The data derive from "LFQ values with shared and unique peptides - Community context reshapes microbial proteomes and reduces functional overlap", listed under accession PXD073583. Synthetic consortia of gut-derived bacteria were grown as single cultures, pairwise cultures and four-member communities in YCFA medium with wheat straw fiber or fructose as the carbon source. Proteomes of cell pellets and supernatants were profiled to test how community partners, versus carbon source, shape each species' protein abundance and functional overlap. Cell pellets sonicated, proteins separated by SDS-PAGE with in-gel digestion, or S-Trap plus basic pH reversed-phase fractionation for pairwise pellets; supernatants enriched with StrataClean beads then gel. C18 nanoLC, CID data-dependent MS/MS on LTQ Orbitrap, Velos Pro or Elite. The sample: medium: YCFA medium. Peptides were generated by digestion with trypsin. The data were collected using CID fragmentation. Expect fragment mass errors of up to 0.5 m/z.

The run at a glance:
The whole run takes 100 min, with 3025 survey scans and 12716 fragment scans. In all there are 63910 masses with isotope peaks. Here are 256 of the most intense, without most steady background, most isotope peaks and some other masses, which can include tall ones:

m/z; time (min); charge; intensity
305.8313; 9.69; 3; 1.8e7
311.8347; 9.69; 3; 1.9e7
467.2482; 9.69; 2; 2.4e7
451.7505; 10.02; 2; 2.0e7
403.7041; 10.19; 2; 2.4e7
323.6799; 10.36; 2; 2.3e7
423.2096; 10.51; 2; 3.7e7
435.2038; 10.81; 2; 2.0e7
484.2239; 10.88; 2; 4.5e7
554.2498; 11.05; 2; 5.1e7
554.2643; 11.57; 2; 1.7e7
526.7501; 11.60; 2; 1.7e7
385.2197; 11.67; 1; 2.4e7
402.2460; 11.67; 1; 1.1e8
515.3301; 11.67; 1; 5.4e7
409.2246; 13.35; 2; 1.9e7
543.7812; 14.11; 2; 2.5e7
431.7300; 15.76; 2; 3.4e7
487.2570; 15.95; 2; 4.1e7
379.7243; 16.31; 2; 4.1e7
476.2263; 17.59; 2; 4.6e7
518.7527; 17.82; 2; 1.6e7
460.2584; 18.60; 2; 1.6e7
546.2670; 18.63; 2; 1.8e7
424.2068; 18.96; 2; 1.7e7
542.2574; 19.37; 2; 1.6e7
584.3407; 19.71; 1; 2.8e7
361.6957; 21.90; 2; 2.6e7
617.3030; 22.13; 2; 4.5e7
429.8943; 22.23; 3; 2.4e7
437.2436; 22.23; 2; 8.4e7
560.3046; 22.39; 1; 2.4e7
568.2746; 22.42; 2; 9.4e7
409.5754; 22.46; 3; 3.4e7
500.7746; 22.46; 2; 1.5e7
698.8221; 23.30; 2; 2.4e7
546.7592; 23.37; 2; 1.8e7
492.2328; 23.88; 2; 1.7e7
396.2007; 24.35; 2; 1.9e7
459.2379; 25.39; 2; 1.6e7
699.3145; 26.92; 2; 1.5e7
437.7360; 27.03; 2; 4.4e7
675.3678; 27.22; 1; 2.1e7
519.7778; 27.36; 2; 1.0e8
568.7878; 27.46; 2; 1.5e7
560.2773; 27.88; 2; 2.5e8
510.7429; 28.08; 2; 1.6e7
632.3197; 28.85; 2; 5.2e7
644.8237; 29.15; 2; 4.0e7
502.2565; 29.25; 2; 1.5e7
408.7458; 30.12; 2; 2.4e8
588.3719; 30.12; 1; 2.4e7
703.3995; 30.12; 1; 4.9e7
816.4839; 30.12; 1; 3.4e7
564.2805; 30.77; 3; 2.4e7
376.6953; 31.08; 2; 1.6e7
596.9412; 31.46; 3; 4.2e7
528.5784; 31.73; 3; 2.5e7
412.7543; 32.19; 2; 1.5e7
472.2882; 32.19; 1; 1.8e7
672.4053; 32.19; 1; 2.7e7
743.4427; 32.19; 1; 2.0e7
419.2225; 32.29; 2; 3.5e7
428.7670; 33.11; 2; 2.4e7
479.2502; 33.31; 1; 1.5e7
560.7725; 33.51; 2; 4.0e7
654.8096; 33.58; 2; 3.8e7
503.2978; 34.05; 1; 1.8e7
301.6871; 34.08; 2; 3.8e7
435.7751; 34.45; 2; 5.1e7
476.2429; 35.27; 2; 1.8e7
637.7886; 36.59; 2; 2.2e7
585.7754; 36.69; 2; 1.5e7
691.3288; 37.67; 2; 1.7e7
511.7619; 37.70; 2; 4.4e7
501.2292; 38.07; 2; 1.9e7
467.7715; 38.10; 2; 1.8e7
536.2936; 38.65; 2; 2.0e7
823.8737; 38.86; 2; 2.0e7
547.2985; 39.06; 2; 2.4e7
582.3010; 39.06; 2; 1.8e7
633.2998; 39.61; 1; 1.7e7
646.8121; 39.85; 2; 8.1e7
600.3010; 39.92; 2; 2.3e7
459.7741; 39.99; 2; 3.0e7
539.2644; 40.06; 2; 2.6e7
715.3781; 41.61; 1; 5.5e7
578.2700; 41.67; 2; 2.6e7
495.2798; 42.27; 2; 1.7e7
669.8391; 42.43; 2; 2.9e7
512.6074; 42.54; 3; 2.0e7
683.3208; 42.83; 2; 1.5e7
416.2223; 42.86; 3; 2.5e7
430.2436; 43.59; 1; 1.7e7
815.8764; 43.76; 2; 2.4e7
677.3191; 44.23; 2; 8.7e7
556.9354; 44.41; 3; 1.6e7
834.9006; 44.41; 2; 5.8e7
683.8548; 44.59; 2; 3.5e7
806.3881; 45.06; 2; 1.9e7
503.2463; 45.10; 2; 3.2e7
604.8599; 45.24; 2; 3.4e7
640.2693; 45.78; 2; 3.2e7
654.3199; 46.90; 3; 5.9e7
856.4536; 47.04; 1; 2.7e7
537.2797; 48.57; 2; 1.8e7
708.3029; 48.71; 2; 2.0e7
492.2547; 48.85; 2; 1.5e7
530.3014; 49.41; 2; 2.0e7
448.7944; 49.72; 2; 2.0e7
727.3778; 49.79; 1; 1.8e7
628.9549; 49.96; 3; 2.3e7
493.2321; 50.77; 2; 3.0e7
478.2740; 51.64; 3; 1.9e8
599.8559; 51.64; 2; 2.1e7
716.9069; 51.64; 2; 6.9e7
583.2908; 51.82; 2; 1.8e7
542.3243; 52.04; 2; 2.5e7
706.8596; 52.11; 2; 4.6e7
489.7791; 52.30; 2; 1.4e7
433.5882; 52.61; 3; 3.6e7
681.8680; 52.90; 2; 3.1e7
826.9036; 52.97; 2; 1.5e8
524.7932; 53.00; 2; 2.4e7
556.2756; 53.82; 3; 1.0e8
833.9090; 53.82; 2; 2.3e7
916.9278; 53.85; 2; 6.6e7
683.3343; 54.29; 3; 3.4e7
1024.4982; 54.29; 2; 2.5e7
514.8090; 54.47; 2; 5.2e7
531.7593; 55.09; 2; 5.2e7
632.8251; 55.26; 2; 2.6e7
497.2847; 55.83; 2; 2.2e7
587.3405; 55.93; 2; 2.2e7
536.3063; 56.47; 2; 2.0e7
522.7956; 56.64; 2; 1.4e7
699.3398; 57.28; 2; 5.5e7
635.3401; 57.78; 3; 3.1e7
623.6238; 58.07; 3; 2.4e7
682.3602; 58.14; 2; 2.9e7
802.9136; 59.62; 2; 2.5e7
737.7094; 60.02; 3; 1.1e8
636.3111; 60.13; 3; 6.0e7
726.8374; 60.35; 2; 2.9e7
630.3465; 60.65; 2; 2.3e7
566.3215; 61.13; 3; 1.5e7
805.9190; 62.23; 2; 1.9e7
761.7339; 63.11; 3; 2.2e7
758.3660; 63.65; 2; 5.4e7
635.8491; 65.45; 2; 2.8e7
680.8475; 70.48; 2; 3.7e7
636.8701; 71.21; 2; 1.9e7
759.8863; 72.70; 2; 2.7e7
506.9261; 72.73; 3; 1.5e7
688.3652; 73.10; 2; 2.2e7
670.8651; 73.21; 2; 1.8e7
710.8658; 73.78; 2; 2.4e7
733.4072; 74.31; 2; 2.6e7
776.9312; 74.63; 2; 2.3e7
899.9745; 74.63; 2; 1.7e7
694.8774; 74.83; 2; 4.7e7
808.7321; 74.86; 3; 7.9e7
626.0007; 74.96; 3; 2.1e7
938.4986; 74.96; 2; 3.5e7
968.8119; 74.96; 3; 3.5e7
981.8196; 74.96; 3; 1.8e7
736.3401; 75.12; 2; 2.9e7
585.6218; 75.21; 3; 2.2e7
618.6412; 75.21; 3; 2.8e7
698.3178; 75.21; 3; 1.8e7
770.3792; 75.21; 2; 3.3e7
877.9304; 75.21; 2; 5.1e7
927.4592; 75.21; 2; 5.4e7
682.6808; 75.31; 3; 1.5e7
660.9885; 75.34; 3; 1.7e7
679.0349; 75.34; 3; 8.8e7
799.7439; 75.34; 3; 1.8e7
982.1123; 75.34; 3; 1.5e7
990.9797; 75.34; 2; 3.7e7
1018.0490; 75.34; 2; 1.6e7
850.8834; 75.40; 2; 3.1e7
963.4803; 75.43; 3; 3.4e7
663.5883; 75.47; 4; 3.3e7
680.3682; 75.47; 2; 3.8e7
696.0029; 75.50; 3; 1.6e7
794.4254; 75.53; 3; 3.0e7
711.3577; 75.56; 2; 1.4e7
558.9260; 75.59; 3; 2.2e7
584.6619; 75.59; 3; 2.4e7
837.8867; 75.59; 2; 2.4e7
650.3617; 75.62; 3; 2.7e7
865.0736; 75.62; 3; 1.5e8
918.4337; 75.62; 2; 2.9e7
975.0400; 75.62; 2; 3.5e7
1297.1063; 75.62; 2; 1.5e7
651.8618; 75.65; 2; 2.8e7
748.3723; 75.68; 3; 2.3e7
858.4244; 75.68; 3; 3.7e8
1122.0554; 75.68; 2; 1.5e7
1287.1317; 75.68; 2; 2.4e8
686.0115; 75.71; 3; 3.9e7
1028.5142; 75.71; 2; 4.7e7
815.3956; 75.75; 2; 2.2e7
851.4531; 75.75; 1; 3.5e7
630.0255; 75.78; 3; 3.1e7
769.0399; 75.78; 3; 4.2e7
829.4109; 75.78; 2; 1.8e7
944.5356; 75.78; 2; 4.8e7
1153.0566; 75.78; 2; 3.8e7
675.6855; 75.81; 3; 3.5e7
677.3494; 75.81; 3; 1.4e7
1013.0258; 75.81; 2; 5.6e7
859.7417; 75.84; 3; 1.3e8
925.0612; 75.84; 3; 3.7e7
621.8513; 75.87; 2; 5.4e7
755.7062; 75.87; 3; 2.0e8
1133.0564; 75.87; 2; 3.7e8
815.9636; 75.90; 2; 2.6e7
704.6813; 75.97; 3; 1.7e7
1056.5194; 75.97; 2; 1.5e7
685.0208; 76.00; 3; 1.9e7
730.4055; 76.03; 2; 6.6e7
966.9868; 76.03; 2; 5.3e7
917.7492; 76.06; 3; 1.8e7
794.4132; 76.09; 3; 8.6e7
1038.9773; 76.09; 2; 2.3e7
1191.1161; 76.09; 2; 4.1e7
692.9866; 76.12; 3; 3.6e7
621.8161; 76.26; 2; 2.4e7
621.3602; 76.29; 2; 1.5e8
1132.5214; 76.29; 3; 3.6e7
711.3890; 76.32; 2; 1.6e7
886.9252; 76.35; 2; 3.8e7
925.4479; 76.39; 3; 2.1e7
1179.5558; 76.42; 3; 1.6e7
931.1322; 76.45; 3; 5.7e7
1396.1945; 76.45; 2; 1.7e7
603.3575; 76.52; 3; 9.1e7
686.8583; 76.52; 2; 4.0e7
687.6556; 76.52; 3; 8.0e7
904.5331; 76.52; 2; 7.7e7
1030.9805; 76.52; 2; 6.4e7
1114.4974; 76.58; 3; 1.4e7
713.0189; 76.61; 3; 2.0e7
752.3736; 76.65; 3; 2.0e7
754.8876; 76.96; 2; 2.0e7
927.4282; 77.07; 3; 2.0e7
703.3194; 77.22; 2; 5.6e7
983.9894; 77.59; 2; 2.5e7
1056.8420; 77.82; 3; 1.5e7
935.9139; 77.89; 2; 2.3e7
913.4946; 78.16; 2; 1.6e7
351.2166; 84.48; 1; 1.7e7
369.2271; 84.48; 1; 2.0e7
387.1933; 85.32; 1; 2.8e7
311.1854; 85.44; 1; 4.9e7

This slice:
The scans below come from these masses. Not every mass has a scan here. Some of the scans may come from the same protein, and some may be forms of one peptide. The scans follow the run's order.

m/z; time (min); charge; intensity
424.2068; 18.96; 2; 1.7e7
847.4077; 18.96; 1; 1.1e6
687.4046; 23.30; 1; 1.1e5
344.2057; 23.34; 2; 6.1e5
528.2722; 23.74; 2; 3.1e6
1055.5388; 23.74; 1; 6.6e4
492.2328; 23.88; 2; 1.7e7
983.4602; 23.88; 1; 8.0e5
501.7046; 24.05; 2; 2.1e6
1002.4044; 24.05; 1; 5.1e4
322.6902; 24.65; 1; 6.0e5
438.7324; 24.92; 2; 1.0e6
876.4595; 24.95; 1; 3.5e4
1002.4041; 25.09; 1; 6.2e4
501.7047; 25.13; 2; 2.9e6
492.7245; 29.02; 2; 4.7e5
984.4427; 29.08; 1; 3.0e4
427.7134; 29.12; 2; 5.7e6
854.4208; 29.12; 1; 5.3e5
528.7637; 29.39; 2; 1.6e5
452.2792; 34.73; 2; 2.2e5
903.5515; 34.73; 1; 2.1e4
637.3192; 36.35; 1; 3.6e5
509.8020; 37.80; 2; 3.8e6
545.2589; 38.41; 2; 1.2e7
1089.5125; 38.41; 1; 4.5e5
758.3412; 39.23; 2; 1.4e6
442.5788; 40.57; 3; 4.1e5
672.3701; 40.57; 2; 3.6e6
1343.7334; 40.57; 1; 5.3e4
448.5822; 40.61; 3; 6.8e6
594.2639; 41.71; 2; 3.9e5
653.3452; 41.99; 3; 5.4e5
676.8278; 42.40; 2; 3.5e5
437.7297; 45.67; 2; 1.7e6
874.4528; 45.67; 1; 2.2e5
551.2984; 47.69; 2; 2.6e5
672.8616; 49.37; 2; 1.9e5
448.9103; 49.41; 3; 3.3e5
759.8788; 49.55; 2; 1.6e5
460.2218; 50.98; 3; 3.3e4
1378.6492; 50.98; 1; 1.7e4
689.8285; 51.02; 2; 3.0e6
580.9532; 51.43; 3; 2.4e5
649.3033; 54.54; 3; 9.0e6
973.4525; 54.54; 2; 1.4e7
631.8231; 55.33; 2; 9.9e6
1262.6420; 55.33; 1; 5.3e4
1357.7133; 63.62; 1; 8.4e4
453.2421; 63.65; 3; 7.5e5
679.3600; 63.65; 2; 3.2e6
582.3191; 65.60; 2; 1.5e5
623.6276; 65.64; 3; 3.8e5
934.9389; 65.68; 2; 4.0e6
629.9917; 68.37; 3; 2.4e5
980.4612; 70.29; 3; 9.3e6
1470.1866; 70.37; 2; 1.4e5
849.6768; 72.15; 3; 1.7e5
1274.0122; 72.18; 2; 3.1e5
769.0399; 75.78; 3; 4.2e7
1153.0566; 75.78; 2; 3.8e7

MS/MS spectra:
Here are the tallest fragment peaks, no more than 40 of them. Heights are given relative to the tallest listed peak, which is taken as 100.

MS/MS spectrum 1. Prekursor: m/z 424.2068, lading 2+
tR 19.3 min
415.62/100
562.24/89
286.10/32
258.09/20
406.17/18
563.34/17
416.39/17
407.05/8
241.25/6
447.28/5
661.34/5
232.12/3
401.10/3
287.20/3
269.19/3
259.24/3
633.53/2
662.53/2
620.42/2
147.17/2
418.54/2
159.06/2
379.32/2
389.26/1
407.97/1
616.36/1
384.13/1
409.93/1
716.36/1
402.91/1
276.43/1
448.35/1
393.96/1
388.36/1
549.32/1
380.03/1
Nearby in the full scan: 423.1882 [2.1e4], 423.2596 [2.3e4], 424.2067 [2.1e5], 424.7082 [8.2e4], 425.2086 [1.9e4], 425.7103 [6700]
Likeliest peptide: WVDSQGR
Confidence: high
Competing matches: -
From: Oligopeptide transport system substrate-binding protein (SAMN02745229_00303, A0A1M5QH46, Butyrivibrio fibrisolvens)
Assigned peaks:
415.62: precursor-H2O^2
562.24: y5
286.10: b2
258.09: a2
563.34: y5 iso1
447.28: y4
661.34: y6
232.12: y2
401.10: b3
269.19: b2-NH3
662.53: y6 iso1
448.35: y4 iso1

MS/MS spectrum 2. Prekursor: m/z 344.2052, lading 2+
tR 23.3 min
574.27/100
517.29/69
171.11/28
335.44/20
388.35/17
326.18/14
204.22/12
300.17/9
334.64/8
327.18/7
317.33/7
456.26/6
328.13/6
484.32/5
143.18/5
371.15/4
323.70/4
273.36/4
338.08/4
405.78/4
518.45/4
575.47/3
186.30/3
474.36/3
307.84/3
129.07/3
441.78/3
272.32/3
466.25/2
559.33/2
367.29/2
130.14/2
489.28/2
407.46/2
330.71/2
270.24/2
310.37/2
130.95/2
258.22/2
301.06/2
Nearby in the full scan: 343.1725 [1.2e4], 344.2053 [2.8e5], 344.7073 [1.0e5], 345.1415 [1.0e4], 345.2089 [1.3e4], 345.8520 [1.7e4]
Likeliest peptide: LGEALGK
Confidence: high
Competing matches: -
From: Elongation factor G (fusA, A0A1M5ZRX4, Butyrivibrio fibrisolvens)
Assigned peaks:
574.27: y6
517.29: y5
171.11: b2
335.44: precursor-H2O^2
388.35: y4
204.22: y2
300.17: b3
317.33: y3
484.32: b5
143.18: a2
518.45: y5 iso1
575.47: y6 iso1
129.07: y1-H2O
272.32: a3
466.25: b5-H2O

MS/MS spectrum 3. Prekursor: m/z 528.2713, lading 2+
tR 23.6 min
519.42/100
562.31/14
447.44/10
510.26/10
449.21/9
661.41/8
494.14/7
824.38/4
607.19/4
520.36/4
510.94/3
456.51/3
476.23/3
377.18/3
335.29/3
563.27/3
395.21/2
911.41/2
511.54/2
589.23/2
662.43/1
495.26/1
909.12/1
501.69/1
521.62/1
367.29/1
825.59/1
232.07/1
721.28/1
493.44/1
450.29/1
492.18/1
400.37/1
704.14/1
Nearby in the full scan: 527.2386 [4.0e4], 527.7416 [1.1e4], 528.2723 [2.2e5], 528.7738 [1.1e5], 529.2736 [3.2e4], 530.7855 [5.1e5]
Likeliest peptide: SGSYVLNSTK
Confidence: very high
Competing matches: -
From: Elongation factor G (fusA, A0A1M5ZRX4, Butyrivibrio fibrisolvens)
Assigned peaks:
519.42: precursor-H2O^2
562.31: y5
447.44: y8-H2O^2
449.21: y4
661.41: y6
494.14: b5
824.38: y7
607.19: b6
456.51: y8^2
476.23: b5-H2O
377.18: b4-H2O
335.29: y3
563.27: y5 iso1
395.21: b4
662.43: y6 iso1
495.26: b5 iso1
450.29: y4 iso1

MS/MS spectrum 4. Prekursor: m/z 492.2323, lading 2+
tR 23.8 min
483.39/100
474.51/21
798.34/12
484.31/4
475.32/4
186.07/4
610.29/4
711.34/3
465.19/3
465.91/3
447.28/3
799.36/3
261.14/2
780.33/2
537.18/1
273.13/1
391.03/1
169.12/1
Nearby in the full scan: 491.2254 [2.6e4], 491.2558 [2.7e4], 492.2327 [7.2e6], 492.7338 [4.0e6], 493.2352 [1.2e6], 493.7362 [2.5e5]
Likeliest peptide: ANSTYWNK
Confidence: very high
Competing matches: -
From: Oligopeptide transport system substrate-binding protein (SAMN02745229_00303, A0A1M5QH46, Butyrivibrio fibrisolvens)
Assigned peaks:
483.39: precursor-H2O^2
798.34: y6
186.07: b2
610.29: y4
711.34: y5
447.28: y3
799.36: y6 iso1
261.14: y2
780.33: y6-H2O
537.18: b5
273.13: b3
169.12: b2-NH3

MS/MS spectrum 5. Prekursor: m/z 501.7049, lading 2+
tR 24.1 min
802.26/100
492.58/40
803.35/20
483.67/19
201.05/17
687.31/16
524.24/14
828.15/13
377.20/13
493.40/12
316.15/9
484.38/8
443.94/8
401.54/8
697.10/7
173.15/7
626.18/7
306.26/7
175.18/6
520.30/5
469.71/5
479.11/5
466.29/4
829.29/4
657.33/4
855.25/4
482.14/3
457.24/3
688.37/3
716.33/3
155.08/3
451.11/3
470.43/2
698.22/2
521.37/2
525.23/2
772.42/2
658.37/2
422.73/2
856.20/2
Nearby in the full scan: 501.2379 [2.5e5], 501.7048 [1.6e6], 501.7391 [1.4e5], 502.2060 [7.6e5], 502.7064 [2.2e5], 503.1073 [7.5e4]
Likeliest peptide: AEDYM(ox)AMR
Confidence: very high
Competing matches: -
From: Oligopeptide transport system substrate-binding protein (SAMN02745229_00303, A0A1M5QH46, Butyrivibrio fibrisolvens)
Assigned peaks:
802.26: y6
492.58: precursor-H2O^2
803.35: y6 iso1
201.05: b2
687.31: y5
524.24: y4
828.15: b7
377.20: y3
316.15: b3
697.10: b6
173.15: a2
626.18: b5
306.26: y2
175.18: y1
479.11: b4
466.29: y7^2
829.29: b7 iso1
688.37: y5 iso1
698.22: b6 iso1
525.23: y4 iso1

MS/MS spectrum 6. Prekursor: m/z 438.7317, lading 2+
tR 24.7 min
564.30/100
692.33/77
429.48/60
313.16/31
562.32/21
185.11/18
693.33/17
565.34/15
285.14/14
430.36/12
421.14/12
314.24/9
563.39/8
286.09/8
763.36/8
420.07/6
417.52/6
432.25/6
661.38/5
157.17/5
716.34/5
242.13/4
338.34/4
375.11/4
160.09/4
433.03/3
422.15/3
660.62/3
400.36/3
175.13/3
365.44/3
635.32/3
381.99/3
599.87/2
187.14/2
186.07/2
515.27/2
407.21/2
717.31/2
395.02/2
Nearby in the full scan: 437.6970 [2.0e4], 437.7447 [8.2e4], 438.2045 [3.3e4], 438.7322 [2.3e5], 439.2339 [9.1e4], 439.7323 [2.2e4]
Likeliest peptide: IAGAPEYR
Confidence: very high
Competing matches: -
From: Elongation factor G (fusA, A0A1M5ZRX4, Butyrivibrio fibrisolvens)
Assigned peaks:
564.30: y4
692.33: y6
429.48: precursor-H2O^2
313.16: b4
185.11: b2
693.33: y6 iso1
565.34: y4 iso1
285.14: a4
763.36: y7
242.13: b3
175.13: y1
635.32: y5

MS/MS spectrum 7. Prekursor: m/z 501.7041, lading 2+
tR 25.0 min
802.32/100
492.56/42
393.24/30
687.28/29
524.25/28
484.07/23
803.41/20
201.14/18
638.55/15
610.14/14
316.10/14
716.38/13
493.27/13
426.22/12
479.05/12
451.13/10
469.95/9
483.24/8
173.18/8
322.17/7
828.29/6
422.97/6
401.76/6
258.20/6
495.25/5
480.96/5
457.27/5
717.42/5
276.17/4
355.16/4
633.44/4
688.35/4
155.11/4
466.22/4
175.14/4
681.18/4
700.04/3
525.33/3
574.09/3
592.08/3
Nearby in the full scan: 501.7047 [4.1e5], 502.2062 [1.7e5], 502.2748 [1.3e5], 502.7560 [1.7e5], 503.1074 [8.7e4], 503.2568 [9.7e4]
The same precursor as scan 5. A modification may sit on another residue here, which would move the fragments between the two sites. Shared peaks include scan 5's b3, b4, b7, y1, y4, y5, y6 and y7^2.
Likeliest peptide: AEDYMAM(ox)R
Confidence: very high
Competing matches: -
From: Oligopeptide transport system substrate-binding protein (SAMN02745229_00303, A0A1M5QH46, Butyrivibrio fibrisolvens)
Assigned peaks:
802.32: y6
492.56: precursor-H2O^2
393.24: y3
687.28: y5
524.25: y4
803.41: y6 iso1
201.14: b2
610.14: b5
316.10: b3
479.05: b4
451.13: a4
173.18: a2
322.17: y2
828.29: b7
401.76: y6^2
688.35: y5 iso1
466.22: y7^2
175.14: y1
681.18: b6
525.33: y4 iso1

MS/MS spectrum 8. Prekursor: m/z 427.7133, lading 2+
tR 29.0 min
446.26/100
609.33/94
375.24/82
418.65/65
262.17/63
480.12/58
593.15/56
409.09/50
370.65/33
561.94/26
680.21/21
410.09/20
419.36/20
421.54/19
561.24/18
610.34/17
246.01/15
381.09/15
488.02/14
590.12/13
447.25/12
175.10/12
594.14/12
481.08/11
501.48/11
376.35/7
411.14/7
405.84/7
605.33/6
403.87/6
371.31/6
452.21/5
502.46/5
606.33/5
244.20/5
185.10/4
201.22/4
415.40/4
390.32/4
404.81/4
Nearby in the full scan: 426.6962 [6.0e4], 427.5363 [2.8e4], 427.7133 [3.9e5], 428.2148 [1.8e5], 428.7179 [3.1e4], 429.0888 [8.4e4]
Likeliest peptide: GGMYAISR
Confidence: very high
Competing matches: -
From: Oligopeptide transport system substrate-binding protein (SAMN02745229_00303, A0A1M5QH46, Butyrivibrio fibrisolvens)
Assigned peaks:
446.26: y4
609.33: y5
375.24: y3
418.65: precursor-H2O^2
262.17: y2
480.12: b5
593.15: b6
409.09: b4
370.65: y6^2
680.21: b7
610.34: y5 iso1
246.01: b3
381.09: a4
447.25: y4 iso1
175.10: y1
594.14: b6 iso1
481.08: b5 iso1
376.35: y3 iso1
452.21: a5
244.20: y2-H2O

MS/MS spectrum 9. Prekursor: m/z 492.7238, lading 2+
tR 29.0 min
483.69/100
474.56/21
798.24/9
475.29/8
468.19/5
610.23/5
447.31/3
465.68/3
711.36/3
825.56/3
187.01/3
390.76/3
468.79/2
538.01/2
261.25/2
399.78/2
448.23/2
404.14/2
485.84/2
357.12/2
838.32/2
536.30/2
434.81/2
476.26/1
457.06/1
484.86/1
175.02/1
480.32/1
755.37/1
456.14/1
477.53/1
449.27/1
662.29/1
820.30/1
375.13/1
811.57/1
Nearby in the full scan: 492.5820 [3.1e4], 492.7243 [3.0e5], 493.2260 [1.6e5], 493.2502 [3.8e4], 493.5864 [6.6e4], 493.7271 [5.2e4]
Relative to scan 4, this peptide measures about 0.98 Da heavier. The peaks in common include that scan's y2, y3, y4, y5 and y6.
Likeliest peptide: AN(deam)STYWNK
Confidence: very high
Competing matches: -
From: Oligopeptide transport system substrate-binding protein (SAMN02745229_00303, A0A1M5QH46, Butyrivibrio fibrisolvens)
Assigned peaks:
483.69: precursor-H2O^2
798.24: y6
610.23: y4
447.31: y3
711.36: y5
187.01: b2
390.76: y6-H2O^2
538.01: b5
261.25: y2
399.78: y6^2

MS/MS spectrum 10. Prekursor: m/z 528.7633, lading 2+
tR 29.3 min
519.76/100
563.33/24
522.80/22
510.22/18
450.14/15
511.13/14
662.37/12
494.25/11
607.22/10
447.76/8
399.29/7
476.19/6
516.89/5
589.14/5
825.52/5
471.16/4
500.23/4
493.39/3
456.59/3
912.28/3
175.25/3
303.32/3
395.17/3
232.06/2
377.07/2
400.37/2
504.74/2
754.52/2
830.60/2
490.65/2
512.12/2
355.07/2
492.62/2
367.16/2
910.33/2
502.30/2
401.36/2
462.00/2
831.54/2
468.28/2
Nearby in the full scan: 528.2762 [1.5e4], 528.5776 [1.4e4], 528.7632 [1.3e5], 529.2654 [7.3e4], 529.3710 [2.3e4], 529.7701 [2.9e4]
Compared with scan 3, this peptide measures about 0.98 Da heavier. Shared peaks include that scan's b4, b5 and b6.
Likeliest peptide: SGSYVLN(deam)STK
Confidence: high
Competing matches: -
From: Elongation factor G (fusA, A0A1M5ZRX4, Butyrivibrio fibrisolvens)
Assigned peaks:
519.76: precursor-H2O^2
563.33: y5
450.14: y4
662.37: y6
494.25: b5
607.22: b6
447.76: y8-H2O^2
476.19: b5-H2O
589.14: b6-H2O
825.52: y7
395.17: b4
232.06: b3
377.07: b4-H2O

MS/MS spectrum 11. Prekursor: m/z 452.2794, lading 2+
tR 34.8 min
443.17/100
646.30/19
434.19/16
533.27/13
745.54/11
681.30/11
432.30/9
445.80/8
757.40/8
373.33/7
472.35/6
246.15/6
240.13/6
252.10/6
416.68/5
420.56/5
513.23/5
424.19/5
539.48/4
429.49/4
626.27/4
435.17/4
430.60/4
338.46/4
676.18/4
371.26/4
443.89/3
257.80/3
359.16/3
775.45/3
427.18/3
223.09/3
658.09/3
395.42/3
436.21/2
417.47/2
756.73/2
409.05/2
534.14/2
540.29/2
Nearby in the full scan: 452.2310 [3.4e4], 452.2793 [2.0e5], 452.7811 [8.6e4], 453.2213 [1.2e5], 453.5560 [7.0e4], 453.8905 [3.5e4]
Likeliest peptide: GTVLTSVVK
Confidence: very high
Competing matches: -
From: non-reducing end alpha-L-arabinofuranosidase (SAMN02745229_03265, A0A1M6C3N9, Butyrivibrio fibrisolvens)
Assigned peaks:
443.17: precursor-H2O^2
646.30: y6
533.27: y5
745.54: y7
432.30: y4
757.40: b8
472.35: b5
246.15: y2
240.13: b3-H2O
371.26: b4
534.14: y5 iso1

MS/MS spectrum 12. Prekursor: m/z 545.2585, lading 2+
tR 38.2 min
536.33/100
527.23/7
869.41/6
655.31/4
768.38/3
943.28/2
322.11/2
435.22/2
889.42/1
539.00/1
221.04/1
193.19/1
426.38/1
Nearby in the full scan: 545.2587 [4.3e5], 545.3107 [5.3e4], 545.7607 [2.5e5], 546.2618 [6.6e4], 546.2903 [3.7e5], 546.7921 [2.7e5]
Likeliest peptide: GYTLTDEYK
Confidence: very high
Competing matches: -
From: Oligopeptide transport system substrate-binding protein (SAMN02745229_00303, A0A1M5QH46, Butyrivibrio fibrisolvens)
Assigned peaks:
536.33: precursor-H2O^2
869.41: y7
655.31: y5
768.38: y6
322.11: b3
435.22: b4
221.04: b2

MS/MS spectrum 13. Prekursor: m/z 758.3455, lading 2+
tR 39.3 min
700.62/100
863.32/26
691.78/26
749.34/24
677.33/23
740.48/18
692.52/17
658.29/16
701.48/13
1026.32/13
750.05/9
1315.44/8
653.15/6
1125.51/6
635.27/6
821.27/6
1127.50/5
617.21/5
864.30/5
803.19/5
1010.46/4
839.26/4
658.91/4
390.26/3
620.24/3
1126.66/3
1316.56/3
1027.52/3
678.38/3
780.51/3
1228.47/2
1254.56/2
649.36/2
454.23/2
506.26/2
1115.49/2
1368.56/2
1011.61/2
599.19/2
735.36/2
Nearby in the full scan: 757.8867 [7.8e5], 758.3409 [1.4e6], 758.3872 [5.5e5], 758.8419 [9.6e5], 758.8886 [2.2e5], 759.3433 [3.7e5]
Likeliest peptide: TVSTTYWGNDESR
Confidence: high
Competing matches: -
From: Oligopeptide transport system substrate-binding protein (SAMN02745229_00303, A0A1M5QH46, Butyrivibrio fibrisolvens)
Assigned peaks:
863.32: y7
749.34: precursor-H2O^2
677.33: y6
658.29: y11^2
1026.32: y8
1315.44: y11
653.15: b6
1125.51: b10
635.27: b6-H2O
821.27: b7-H2O
1127.50: y9
864.30: y7 iso1
1010.46: b9
839.26: b7
620.24: y5
1126.66: b10 iso1
1316.56: y11 iso1
678.38: y6 iso1
1228.47: y10
1254.56: b11
506.26: y4
1011.61: b9 iso1

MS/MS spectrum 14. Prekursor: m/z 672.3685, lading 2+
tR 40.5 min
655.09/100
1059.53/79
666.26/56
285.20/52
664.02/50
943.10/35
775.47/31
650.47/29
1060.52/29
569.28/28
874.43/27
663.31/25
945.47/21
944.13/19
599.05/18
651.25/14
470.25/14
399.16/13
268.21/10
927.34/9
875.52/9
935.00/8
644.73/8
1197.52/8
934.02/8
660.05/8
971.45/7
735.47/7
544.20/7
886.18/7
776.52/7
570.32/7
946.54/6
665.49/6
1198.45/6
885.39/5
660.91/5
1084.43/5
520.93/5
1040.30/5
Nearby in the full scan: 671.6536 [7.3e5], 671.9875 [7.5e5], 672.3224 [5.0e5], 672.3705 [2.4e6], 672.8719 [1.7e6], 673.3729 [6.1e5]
Likeliest peptide: FHNAVVTSDLIK
Confidence: very high
Competing matches: -
From: Oligopeptide transport system substrate-binding protein (SAMN02745229_00303, A0A1M5QH46, Butyrivibrio fibrisolvens)
Assigned peaks:
1059.53: y10
285.20: b2
775.47: y7
650.47: b6-H2O
1060.52: y10 iso1
569.28: b5
874.43: y8
663.31: precursor-H2O^2
945.47: y9
599.05: y11^2
470.25: b4
399.16: b3
875.52: y8 iso1
1197.52: b11
971.45: b9
776.52: y7 iso1
570.32: b5 iso1
946.54: y9 iso1
1198.45: b11 iso1
1084.43: b10

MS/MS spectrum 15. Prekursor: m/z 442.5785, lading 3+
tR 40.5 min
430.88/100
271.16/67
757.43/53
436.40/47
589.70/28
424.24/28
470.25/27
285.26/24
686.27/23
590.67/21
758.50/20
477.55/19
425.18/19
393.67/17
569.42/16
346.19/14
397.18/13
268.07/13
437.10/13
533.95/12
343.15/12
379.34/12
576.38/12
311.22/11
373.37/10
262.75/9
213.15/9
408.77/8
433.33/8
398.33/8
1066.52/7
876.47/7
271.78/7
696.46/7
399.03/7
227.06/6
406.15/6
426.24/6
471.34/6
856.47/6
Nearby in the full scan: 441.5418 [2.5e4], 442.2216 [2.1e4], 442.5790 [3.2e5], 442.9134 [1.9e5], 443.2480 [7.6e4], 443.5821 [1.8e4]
Likeliest peptide: no peptide assigned

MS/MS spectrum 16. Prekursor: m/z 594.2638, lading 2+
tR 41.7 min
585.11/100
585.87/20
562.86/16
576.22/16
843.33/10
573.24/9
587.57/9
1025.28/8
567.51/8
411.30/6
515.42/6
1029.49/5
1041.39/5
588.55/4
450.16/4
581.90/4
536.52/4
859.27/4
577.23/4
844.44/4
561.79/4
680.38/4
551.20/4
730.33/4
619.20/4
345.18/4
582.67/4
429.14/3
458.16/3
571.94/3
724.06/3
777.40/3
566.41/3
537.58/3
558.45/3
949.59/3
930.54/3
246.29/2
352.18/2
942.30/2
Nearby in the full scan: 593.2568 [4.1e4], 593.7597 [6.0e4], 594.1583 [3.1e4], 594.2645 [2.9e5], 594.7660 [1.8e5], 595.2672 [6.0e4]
Likeliest peptide: unknown

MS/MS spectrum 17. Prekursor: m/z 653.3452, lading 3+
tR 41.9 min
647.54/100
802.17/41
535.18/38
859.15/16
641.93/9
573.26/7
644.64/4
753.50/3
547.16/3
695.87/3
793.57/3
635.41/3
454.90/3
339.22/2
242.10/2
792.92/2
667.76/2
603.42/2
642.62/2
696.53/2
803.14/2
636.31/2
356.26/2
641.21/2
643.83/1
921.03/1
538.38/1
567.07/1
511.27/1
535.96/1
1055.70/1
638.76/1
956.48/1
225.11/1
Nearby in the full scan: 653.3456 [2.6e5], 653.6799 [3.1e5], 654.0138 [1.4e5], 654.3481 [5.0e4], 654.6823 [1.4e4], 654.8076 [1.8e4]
Likeliest peptide: QLNPN(deam)GGAIALGHPVGASGAR
Confidence: moderate
Competing matches: -
From: Acetyl-CoA acetyltransferase (SAMN02745229_03523, A0A1M6DGJ6, Butyrivibrio fibrisolvens), if the peptide is right
Assigned peaks:
647.54: precursor-H2O^3
802.17: y18^2
535.18: y18^3
859.15: y19^2
573.26: y19^3
547.16: y12^2
695.87: y16^2
454.90: y10^2
339.22: b3-NH3
242.10: b2
792.92: y18-H2O^2
667.76: y15^2
603.42: y13^2

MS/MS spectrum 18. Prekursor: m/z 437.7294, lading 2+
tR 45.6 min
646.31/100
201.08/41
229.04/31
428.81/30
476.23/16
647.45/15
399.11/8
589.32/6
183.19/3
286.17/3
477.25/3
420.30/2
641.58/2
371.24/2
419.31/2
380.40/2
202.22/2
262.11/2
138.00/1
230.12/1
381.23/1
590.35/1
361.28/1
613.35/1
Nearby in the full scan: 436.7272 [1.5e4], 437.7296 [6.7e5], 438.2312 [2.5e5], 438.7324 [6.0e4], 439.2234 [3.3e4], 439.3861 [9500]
Likeliest peptide: DLGIDVDK
Confidence: very high
Competing matches: -
From: Acetyl-CoA acetyltransferase (SAMN02745229_03523, A0A1M6DGJ6, Butyrivibrio fibrisolvens)
Assigned peaks:
646.31: y6
201.08: a2
229.04: b2
428.81: precursor-H2O^2
476.23: y4
647.45: y6 iso1
399.11: b4
589.32: y5
286.17: b3
477.25: y4 iso1
262.11: y2
590.35: y5 iso1
613.35: b6

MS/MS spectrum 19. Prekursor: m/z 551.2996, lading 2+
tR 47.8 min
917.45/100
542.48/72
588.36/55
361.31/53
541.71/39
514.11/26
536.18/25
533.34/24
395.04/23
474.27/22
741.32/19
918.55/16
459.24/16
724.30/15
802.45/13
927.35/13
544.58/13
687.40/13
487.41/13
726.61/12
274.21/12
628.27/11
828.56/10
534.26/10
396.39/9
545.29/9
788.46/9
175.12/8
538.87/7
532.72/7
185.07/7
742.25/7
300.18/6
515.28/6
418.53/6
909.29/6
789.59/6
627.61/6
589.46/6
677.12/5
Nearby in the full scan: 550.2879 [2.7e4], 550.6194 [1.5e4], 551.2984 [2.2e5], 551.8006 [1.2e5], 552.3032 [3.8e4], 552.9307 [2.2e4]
Likeliest peptide: ALDDVNLSVR
Confidence: very high
Competing matches: -
From: Putative multiple sugar transport system ATP-binding protein (SAMN02745229_01099, A0A1M5WP58, Butyrivibrio fibrisolvens)
Assigned peaks:
917.45: y8
542.48: precursor-H2O^2
588.36: y5
361.31: y3
514.11: b5
474.27: y4
741.32: b7
918.55: y8 iso1
459.24: y8^2
724.30: b7-NH3
802.45: y7
927.35: b9
687.40: y6
274.21: y2
628.27: b6
175.12: y1
185.07: b2
742.25: b7 iso1
300.18: b3
515.28: b5 iso1
589.46: y5 iso1

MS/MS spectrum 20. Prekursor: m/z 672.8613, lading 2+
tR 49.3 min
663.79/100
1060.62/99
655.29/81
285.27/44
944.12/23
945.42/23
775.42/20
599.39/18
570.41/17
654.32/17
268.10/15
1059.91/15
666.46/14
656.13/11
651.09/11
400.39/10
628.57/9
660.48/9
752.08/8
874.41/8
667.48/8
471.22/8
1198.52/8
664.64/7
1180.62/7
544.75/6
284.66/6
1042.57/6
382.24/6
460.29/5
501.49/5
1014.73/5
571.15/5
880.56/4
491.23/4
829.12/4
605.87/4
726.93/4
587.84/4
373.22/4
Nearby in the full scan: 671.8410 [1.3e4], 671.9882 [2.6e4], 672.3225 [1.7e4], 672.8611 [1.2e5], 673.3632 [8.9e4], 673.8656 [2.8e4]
Relative to scan 14, the neutral mass is about 0.99 Da heavier. Shared peaks include that scan's b2, y7, y8, y9 and y11^2.
Likeliest peptide: FHN(deam)AVVTSDLIK
Confidence: very high
Competing matches: -
From: Oligopeptide transport system substrate-binding protein (SAMN02745229_00303, A0A1M5QH46, Butyrivibrio fibrisolvens)
Assigned peaks:
663.79: precursor-H2O^2
1060.62: y10
285.27: b2
945.42: y9
775.42: y7
599.39: y11^2
570.41: b5
268.10: b2-NH3
400.39: b3
874.41: y8
471.22: b4
1198.52: b11
1042.57: y10-H2O
382.24: b3-H2O
373.22: y3

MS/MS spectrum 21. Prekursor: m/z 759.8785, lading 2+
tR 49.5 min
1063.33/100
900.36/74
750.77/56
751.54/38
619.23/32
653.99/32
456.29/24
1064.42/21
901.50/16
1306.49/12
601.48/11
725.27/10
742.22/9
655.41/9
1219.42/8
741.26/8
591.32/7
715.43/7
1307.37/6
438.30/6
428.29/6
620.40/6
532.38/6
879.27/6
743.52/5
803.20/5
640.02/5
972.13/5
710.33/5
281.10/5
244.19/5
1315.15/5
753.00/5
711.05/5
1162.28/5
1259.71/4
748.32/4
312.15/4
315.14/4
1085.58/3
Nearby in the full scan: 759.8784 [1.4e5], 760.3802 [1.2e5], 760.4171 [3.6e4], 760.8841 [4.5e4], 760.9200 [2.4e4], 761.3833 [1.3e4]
Likeliest peptide: VLSGVYPYGTYDGK
Confidence: very high
Competing matches: -
From: Putative multiple sugar transport system ATP-binding protein (SAMN02745229_01099, A0A1M5WP58, Butyrivibrio fibrisolvens)
Assigned peaks:
1063.33: y9
900.36: y8
750.77: precursor-H2O^2
619.23: b6
653.99: y12^2
456.29: b5
1064.42: y9 iso1
901.50: y8 iso1
1306.49: y12
1219.42: y11
591.32: a6
1307.37: y12 iso1
438.30: b5-H2O
428.29: a5
620.40: b6 iso1
532.38: y9^2
879.27: b8
803.20: y7
710.33: y13^2

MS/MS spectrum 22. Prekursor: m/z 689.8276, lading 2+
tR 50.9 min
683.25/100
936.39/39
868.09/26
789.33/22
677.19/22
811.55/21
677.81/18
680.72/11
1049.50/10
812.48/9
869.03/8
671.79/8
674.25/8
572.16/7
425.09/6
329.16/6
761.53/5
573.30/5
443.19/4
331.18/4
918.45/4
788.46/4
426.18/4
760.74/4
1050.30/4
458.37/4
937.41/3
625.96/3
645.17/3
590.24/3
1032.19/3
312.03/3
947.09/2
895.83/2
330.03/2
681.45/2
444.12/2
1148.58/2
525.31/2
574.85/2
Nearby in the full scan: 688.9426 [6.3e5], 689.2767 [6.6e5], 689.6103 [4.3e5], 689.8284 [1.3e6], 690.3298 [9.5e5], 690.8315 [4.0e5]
Likeliest peptide: ETVIFDTDEGPR
Confidence: very high
Competing matches: -
From: Acetyl-CoA acetyltransferase (SAMN02745229_03523, A0A1M6DGJ6, Butyrivibrio fibrisolvens)
Assigned peaks:
936.39: y8
789.33: y7
680.72: precursor-H2O^2
1049.50: y9
674.25: y6
329.16: y3
443.19: b4
918.45: y8-H2O
788.46: b7-H2O
937.41: y8 iso1
590.24: b5
1148.58: y10
525.31: y9^2
574.85: y10^2

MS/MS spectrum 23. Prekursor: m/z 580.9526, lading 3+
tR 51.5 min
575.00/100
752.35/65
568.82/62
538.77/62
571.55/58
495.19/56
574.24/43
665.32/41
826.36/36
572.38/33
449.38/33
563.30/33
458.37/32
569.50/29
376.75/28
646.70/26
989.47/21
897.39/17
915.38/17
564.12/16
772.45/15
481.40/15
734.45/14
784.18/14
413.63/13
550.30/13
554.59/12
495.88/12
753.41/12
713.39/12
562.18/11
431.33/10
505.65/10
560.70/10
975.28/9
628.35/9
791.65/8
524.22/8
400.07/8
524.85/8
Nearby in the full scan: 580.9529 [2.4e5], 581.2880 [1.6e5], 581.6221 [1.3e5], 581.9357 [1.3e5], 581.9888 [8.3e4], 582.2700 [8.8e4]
Likeliest peptide: MPLGISNIYYDMPAR
Confidence: moderate
Competing matches: -
From: Uncharacterized protein (E7101_14825, A0A9D5S9G8, Xylanibacter ruminicola), if the peptide is right
Assigned peaks:
575.00: precursor-H2O^3
752.35: y6
571.55: y9^2
495.19: b9^2
826.36: b8
458.37: y7^2
376.75: y6^2
989.47: b9
915.38: y7
784.18: b14^2
413.63: b8^2
753.41: y6 iso1
713.39: b7

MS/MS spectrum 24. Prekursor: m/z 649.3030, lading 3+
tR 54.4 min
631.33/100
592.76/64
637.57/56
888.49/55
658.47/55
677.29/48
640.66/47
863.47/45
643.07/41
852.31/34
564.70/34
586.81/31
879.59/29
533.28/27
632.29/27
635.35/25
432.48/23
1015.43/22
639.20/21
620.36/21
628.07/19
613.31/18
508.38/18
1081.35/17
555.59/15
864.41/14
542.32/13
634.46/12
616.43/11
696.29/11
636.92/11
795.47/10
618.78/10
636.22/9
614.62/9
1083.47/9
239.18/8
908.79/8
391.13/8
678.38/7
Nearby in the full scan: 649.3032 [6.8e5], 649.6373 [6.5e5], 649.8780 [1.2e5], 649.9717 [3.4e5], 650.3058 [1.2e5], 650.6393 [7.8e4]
Compared with scan 13, the neutral mass is about 430.21 Da heavier. Shared peaks include scan 13's y5, y6, y7 and y11^2. Moved by the same mass: that scan's b6 to 1083.47 (b10 here).
Likeliest peptide: VAPYTVSTTYWGNDESR
Confidence: very high
Competing matches: -
From: Oligopeptide transport system substrate-binding protein (SAMN02745229_00303, A0A1M5QH46, Butyrivibrio fibrisolvens)
Assigned peaks:
631.33: b6
888.49: y15^2
658.47: y11^2
677.29: y6
863.47: y7
564.70: y9^2
879.59: y15-H2O^2
533.28: b10-H2O^2
632.29: b6 iso1
635.35: b11^2
432.48: y7^2
620.36: y5
613.31: b6-H2O
864.41: y7 iso1
542.32: b10^2
614.62: y10^2
1083.47: b10
391.13: y3
678.38: y6 iso1

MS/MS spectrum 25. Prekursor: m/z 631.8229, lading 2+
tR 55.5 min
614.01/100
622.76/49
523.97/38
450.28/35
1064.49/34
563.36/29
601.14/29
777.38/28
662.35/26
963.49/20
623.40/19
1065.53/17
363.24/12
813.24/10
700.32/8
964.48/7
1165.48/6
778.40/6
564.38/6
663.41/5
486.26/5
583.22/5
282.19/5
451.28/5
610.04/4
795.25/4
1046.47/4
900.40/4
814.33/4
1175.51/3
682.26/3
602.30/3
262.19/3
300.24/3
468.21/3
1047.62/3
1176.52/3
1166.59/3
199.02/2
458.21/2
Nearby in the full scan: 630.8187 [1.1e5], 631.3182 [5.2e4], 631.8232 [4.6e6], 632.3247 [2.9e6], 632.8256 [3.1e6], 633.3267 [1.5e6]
Likeliest peptide: PTTWDVLSTSR
Confidence: very high
Competing matches: -
From: Oligopeptide transport system substrate-binding protein (SAMN02745229_00303, A0A1M5QH46, Butyrivibrio fibrisolvens)
Assigned peaks:
622.76: precursor-H2O^2
523.97: y9-H2O^2
450.28: y4
1064.49: y9
563.36: y5
601.14: b5
777.38: y7
662.35: y6
963.49: y8
1065.53: y9 iso1
363.24: y3
813.24: b7
700.32: b6
964.48: y8 iso1
1165.48: y10
778.40: y7 iso1
564.38: y5 iso1
663.41: y6 iso1
486.26: b4
451.28: y4 iso1
795.25: b7-H2O
1046.47: y9-H2O
900.40: b8
814.33: b7 iso1
682.26: b6-H2O
602.30: b5 iso1
262.19: y2
300.24: b3
468.21: b4-H2O
1166.59: y10 iso1
199.02: b2
458.21: a4

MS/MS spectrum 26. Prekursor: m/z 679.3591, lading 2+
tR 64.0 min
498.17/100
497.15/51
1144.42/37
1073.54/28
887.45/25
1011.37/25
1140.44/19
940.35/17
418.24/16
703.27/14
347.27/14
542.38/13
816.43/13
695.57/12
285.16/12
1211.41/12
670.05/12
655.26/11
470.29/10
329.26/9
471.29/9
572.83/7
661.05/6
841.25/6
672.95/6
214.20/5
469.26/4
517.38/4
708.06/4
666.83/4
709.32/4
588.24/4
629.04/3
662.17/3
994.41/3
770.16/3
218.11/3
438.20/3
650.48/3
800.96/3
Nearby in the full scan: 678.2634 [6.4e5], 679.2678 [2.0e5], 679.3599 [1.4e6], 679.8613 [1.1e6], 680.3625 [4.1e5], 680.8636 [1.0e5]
Likeliest peptide: NVAWALDAVAEAK
Confidence: very high
Competing matches: -
From: Oligopeptide transport system substrate-binding protein (SAMN02745229_00303, A0A1M5QH46, Butyrivibrio fibrisolvens)
Assigned peaks:
1144.42: y11
1073.54: y10
887.45: y9
1011.37: b10
1140.44: b11
940.35: b9
418.24: y4
703.27: y7
347.27: y3
542.38: b5
816.43: y8
285.16: b3
1211.41: b12
670.05: precursor-H2O^2
655.26: b6
329.26: y3-H2O
572.83: y11^2
841.25: b8
214.20: b2
517.38: y5
588.24: y6
994.41: b10-NH3
770.16: b7
218.11: y2

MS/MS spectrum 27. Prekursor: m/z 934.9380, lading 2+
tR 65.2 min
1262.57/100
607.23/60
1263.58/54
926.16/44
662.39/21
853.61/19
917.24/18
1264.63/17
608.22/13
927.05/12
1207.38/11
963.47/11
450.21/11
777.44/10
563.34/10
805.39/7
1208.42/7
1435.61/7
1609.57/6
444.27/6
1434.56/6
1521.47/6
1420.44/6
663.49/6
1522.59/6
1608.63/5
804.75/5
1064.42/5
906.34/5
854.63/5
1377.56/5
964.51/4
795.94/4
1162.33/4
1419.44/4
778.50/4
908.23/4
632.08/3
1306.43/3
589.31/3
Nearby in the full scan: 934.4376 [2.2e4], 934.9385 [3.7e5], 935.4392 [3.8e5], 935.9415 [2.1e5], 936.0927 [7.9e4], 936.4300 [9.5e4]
Relative to scan 25, the neutral mass is about 606.23 Da heavier. Recurring here: that scan's y4, y5, y6, y7 and y8. Moved by the same mass: that scan's b2 to 805.39 (b8 here), b3 to 906.34 (b9 here), b5 to 1207.38 (b11 here), b6 to 1306.43 (b12 here).
Likeliest peptide: YPSSGDPTTWDVLSTSR
Confidence: very high
Competing matches: -
From: Oligopeptide transport system substrate-binding protein (SAMN02745229_00303, A0A1M5QH46, Butyrivibrio fibrisolvens)
Assigned peaks:
1262.57: y11
607.23: b6
1263.58: y11 iso1
926.16: precursor-H2O^2
662.39: y6
853.61: y16^2
608.22: b6 iso1
1207.38: b11
963.47: y8
450.21: y4
777.44: y7
563.34: y5
805.39: b8
1208.42: b11 iso1
1435.61: y13 iso1
1434.56: y13
663.49: y6 iso1
1608.63: y15
906.34: b9
1377.56: y12
964.51: y8 iso1
795.94: y15-H2O^2
778.50: y7 iso1
632.08: y11^2
1306.43: b12
589.31: b6-H2O

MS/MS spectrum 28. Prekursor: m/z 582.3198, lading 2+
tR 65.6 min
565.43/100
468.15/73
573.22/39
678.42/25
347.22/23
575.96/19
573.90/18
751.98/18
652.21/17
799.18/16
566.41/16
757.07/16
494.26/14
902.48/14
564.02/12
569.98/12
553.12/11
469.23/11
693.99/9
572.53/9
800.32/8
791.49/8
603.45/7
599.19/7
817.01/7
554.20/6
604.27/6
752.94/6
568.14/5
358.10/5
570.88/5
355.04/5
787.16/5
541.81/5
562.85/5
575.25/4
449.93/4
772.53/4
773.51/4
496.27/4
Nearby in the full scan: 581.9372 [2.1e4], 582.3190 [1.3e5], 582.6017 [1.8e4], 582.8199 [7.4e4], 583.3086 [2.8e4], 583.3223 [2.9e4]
Likeliest peptide: ENELIAFSLK
Confidence: very high
Competing matches: -
From: Uncharacterized protein (SAMN02745229_02558, A0A1M5ZQ71, Butyrivibrio fibrisolvens)
Assigned peaks:
565.43: y5
468.15: b4-H2O
573.22: precursor-H2O^2
678.42: y6
347.22: y3
566.41: y5 iso1
494.26: y4
902.48: y8-H2O
791.49: y7
599.19: b5
355.04: b3-H2O

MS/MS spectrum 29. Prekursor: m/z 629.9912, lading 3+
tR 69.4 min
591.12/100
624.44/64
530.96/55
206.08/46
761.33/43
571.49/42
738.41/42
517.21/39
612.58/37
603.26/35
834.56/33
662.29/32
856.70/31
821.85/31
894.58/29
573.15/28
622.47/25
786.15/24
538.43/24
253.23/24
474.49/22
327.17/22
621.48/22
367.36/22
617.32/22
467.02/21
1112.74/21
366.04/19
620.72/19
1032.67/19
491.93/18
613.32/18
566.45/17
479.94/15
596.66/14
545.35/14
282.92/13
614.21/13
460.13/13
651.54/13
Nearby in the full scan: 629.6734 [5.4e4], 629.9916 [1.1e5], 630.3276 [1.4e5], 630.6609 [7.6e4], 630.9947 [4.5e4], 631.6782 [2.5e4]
Likeliest peptide: no peptide assigned

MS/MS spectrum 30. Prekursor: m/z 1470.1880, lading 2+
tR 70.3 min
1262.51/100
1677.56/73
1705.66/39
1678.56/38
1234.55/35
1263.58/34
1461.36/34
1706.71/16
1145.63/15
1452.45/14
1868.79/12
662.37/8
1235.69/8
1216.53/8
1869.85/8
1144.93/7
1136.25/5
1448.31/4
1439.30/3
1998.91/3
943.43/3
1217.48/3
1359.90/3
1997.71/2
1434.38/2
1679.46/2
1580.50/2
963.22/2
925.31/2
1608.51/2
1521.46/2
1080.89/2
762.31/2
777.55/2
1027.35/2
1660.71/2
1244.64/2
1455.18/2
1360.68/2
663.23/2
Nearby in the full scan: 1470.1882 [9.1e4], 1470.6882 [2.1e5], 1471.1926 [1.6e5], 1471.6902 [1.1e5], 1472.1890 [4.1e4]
Against scan 27, this peptide measures about 1070.50 Da heavier. The peaks in common include scan 27's y6, y8, y11, y13 and y15. Moved by the same mass: scan 27's b6 to 1677.56 (b15 here).
Likeliest peptide: GYTLTDEYKYPSSGDPTTWDVLSTSR
Confidence: very high
Competing matches: -
From: Oligopeptide transport system substrate-binding protein (SAMN02745229_00303, A0A1M5QH46, Butyrivibrio fibrisolvens)
Assigned peaks:
1262.51: y11
1677.56: b15
1705.66: y16
1678.56: b15 iso1
1234.55: b10
1263.58: y11 iso1
1461.36: precursor-H2O^2
1706.71: y16 iso1
1868.79: y17
662.37: y6
1235.69: b10 iso1
1216.53: b10-H2O
1869.85: y17 iso1
1144.93: y20^2
943.43: b8
1434.38: y13
963.22: y8
925.31: b8-H2O
1608.51: y15
762.31: b7-H2O
1660.71: b15-NH3
663.23: y6 iso1

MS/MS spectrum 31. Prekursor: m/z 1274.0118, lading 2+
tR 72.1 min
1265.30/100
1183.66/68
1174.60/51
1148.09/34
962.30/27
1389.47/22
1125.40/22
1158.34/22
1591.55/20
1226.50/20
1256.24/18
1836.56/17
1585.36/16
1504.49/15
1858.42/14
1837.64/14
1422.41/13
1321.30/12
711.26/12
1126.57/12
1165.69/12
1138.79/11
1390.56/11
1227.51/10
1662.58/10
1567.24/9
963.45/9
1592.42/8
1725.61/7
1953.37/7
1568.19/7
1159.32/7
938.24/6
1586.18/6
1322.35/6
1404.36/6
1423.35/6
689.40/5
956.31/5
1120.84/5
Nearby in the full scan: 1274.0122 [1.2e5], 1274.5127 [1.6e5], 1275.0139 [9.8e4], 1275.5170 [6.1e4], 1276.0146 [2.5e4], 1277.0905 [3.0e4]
Likeliest peptide: FGDEFDSSASDYTYGTDADHIAY
Confidence: very high
Competing matches: -
From: Oligopeptide transport system substrate-binding protein (SAMN02745229_00303, A0A1M5QH46, Butyrivibrio fibrisolvens)
Assigned peaks:
1265.30: precursor-H2O^2
1183.66: b22^2
1174.60: b22-H2O^2
1148.09: b21^2
962.30: y9
1389.47: y12
1125.40: y10
1158.34: b11
1591.55: y14
1226.50: y11
1836.56: y17
1585.36: b14
1504.49: y13
1837.64: y17 iso1
1422.41: b13
1321.30: b12
711.26: b6
1126.57: y10 iso1
1390.56: y12 iso1
1227.51: y11 iso1
1662.58: y15
963.45: y9 iso1
1592.42: y14 iso1
1725.61: b16-H2O
1159.32: b11 iso1
938.24: b9-H2O
1586.18: b14 iso1
1322.35: b12 iso1
1404.36: b13-H2O
1423.35: b13 iso1
689.40: y6
956.31: b9

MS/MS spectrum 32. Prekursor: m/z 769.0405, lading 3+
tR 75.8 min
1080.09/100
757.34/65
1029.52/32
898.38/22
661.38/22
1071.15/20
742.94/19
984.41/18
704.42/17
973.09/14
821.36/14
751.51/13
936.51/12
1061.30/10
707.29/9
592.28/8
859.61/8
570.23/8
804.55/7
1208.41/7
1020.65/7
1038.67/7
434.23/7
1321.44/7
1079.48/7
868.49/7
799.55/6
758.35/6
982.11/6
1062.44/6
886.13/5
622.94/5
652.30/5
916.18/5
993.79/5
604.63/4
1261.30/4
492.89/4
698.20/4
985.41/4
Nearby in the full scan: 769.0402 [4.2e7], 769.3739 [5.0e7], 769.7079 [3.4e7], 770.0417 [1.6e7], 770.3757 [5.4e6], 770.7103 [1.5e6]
Likeliest peptide: DNINIQTVYFLYNDGTDATK
Confidence: very high
Competing matches: -
From: Oligopeptide transport system substrate-binding protein (SAMN02745229_00303, A0A1M5QH46, Butyrivibrio fibrisolvens)
Assigned peaks:
1080.09: b19^2
1029.52: b18^2
898.38: b8
661.38: b11^2
1071.15: b19-H2O^2
742.94: b12^2
984.41: y9
704.42: y12^2
973.09: y17-H2O^2
821.36: y8
936.51: b16^2
707.29: y7
592.28: y6
859.61: y15-H2O^2
570.23: b5
804.55: y14^2
1208.41: b10
1020.65: b18-H2O^2
1038.67: y18^2
434.23: y4
1079.48: y10-H2O
868.49: y15^2
982.11: y17^2
886.13: b15^2
622.94: y11^2
652.30: b11-H2O^2
492.89: y9^2
698.20: b6
985.41: y9 iso1

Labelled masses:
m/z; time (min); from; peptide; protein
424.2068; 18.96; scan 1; WVDSQGR; Oligopeptide transport system substrate-binding protein (A0A1M5QH46)
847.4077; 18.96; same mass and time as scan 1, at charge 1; WVDSQGR; Oligopeptide transport system substrate-binding protein (A0A1M5QH46)
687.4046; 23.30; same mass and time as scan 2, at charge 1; LGEALGK; fusA
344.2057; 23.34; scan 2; LGEALGK; fusA
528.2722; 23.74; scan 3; SGSYVLNSTK; fusA
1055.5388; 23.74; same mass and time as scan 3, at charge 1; SGSYVLNSTK; fusA
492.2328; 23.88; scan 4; ANSTYWNK; Oligopeptide transport system substrate-binding protein (A0A1M5QH46)
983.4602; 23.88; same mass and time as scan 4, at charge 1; ANSTYWNK; Oligopeptide transport system substrate-binding protein (A0A1M5QH46)
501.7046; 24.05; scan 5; AEDYM(ox)AMR; Oligopeptide transport system substrate-binding protein (A0A1M5QH46)
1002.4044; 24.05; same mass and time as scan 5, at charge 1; AEDYM(ox)AMR; Oligopeptide transport system substrate-binding protein (A0A1M5QH46)
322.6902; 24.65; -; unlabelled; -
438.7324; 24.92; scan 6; IAGAPEYR; fusA
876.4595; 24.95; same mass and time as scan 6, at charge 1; IAGAPEYR; fusA
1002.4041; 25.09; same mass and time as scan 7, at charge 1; AEDYMAM(ox)R; Oligopeptide transport system substrate-binding protein (A0A1M5QH46)
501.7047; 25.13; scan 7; AEDYMAM(ox)R; Oligopeptide transport system substrate-binding protein (A0A1M5QH46)
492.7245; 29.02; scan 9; AN(deam)STYWNK; Oligopeptide transport system substrate-binding protein (A0A1M5QH46)
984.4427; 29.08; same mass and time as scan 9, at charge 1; AN(deam)STYWNK; Oligopeptide transport system substrate-binding protein (A0A1M5QH46)
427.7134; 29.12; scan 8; GGMYAISR; Oligopeptide transport system substrate-binding protein (A0A1M5QH46)
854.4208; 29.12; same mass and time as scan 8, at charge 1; GGMYAISR; Oligopeptide transport system substrate-binding protein (A0A1M5QH46)
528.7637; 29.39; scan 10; SGSYVLN(deam)STK; fusA
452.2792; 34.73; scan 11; GTVLTSVVK; non-reducing end alpha-L-arabinofuranosidase (A0A1M6C3N9)
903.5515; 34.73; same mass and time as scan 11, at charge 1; GTVLTSVVK; non-reducing end alpha-L-arabinofuranosidase (A0A1M6C3N9)
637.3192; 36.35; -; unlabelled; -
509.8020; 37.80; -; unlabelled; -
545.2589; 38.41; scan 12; GYTLTDEYK; Oligopeptide transport system substrate-binding protein (A0A1M5QH46)
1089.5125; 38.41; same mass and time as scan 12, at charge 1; GYTLTDEYK; Oligopeptide transport system substrate-binding protein (A0A1M5QH46)
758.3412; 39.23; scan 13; TVSTTYWGNDESR; Oligopeptide transport system substrate-binding protein (A0A1M5QH46)
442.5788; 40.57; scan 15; unlabelled; -
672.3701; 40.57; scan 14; FHNAVVTSDLIK; Oligopeptide transport system substrate-binding protein (A0A1M5QH46)
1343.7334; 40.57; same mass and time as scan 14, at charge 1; FHNAVVTSDLIK; Oligopeptide transport system substrate-binding protein (A0A1M5QH46)
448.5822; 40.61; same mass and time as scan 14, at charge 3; FHNAVVTSDLIK; Oligopeptide transport system substrate-binding protein (A0A1M5QH46)
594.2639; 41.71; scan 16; unlabelled; -
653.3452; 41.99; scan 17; QLNPN(deam)GGAIALGHPVGASGAR (uncertain); Acetyl-CoA acetyltransferase (A0A1M6DGJ6), if the peptide is right
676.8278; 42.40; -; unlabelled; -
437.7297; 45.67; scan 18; DLGIDVDK; Acetyl-CoA acetyltransferase (A0A1M6DGJ6)
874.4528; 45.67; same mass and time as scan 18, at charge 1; DLGIDVDK; Acetyl-CoA acetyltransferase (A0A1M6DGJ6)
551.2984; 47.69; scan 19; ALDDVNLSVR; Putative multiple sugar transport system ATP-binding protein (A0A1M5WP58)
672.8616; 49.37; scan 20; FHN(deam)AVVTSDLIK; Oligopeptide transport system substrate-binding protein (A0A1M5QH46)
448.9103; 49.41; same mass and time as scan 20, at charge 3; FHN(deam)AVVTSDLIK; Oligopeptide transport system substrate-binding protein (A0A1M5QH46)
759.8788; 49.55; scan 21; VLSGVYPYGTYDGK; Putative multiple sugar transport system ATP-binding protein (A0A1M5WP58)
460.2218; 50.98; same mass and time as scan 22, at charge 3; ETVIFDTDEGPR; Acetyl-CoA acetyltransferase (A0A1M6DGJ6)
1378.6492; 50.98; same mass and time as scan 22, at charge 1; ETVIFDTDEGPR; Acetyl-CoA acetyltransferase (A0A1M6DGJ6)
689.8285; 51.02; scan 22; ETVIFDTDEGPR; Acetyl-CoA acetyltransferase (A0A1M6DGJ6)
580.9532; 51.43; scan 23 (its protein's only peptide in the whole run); MPLGISNIYYDMPAR (uncertain); Uncharacterized protein (A0A9D5S9G8), if the peptide is right (rests on one peptide)
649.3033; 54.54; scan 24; VAPYTVSTTYWGNDESR; Oligopeptide transport system substrate-binding protein (A0A1M5QH46)
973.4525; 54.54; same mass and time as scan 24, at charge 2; VAPYTVSTTYWGNDESR; Oligopeptide transport system substrate-binding protein (A0A1M5QH46)
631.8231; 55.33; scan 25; PTTWDVLSTSR; Oligopeptide transport system substrate-binding protein (A0A1M5QH46)
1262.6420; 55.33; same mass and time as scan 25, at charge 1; PTTWDVLSTSR; Oligopeptide transport system substrate-binding protein (A0A1M5QH46)
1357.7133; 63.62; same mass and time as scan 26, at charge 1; NVAWALDAVAEAK; Oligopeptide transport system substrate-binding protein (A0A1M5QH46)
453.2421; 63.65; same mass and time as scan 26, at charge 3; NVAWALDAVAEAK; Oligopeptide transport system substrate-binding protein (A0A1M5QH46)
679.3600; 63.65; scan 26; NVAWALDAVAEAK; Oligopeptide transport system substrate-binding protein (A0A1M5QH46)
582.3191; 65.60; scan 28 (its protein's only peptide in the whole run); ENELIAFSLK; Uncharacterized protein (A0A1M5ZQ71) (rests on one peptide)
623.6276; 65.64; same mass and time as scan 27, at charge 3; YPSSGDPTTWDVLSTSR; Oligopeptide transport system substrate-binding protein (A0A1M5QH46)
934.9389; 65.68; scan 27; YPSSGDPTTWDVLSTSR; Oligopeptide transport system substrate-binding protein (A0A1M5QH46)
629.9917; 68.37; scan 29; unlabelled; -
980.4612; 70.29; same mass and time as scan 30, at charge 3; GYTLTDEYKYPSSGDPTTWDVLSTSR; Oligopeptide transport system substrate-binding protein (A0A1M5QH46)
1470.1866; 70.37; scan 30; GYTLTDEYKYPSSGDPTTWDVLSTSR; Oligopeptide transport system substrate-binding protein (A0A1M5QH46)
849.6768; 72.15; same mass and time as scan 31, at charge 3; FGDEFDSSASDYTYGTDADHIAY; Oligopeptide transport system substrate-binding protein (A0A1M5QH46)
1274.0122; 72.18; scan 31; FGDEFDSSASDYTYGTDADHIAY; Oligopeptide transport system substrate-binding protein (A0A1M5QH46)
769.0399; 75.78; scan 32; DNINIQTVYFLYNDGTDATK; Oligopeptide transport system substrate-binding protein (A0A1M5QH46)
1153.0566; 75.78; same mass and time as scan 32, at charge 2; DNINIQTVYFLYNDGTDATK; Oligopeptide transport system substrate-binding protein (A0A1M5QH46)

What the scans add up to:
- Scans 1, 4, 5, 7, 8, 9, 12, 13, 14, 20, 24, 25, 26, 27, 30, 31 and 32: 14 peptides of Oligopeptide transport system substrate-binding protein (SAMN02745229_00303, A0A1M5QH46, Butyrivibrio fibrisolvens). These scans cover residues 100-112, 126-170, 194-219, 269-275, 369-391 and 410-437 of its 743 residues.
- Scans 2, 3, 6 and 10: 3 peptides of Elongation factor G (fusA, A0A1M5ZRX4, Butyrivibrio fibrisolvens). These scans cover residues 82-89, 348-357 and 434-440 of its 706 residues.
- Scans 18 and 22: 2 peptides of Acetyl-CoA acetyltransferase (SAMN02745229_03523, A0A1M6DGJ6, Butyrivibrio fibrisolvens). These scans cover residues 215-226 and 335-342 of its 400 residues. Scan 17 may belong here too.
- Scans 19 and 21: 2 peptides of Putative multiple sugar transport system ATP-binding protein (SAMN02745229_01099, A0A1M5WP58, Butyrivibrio fibrisolvens). These scans cover residues 22-31 and 52-65 of its 511 residues.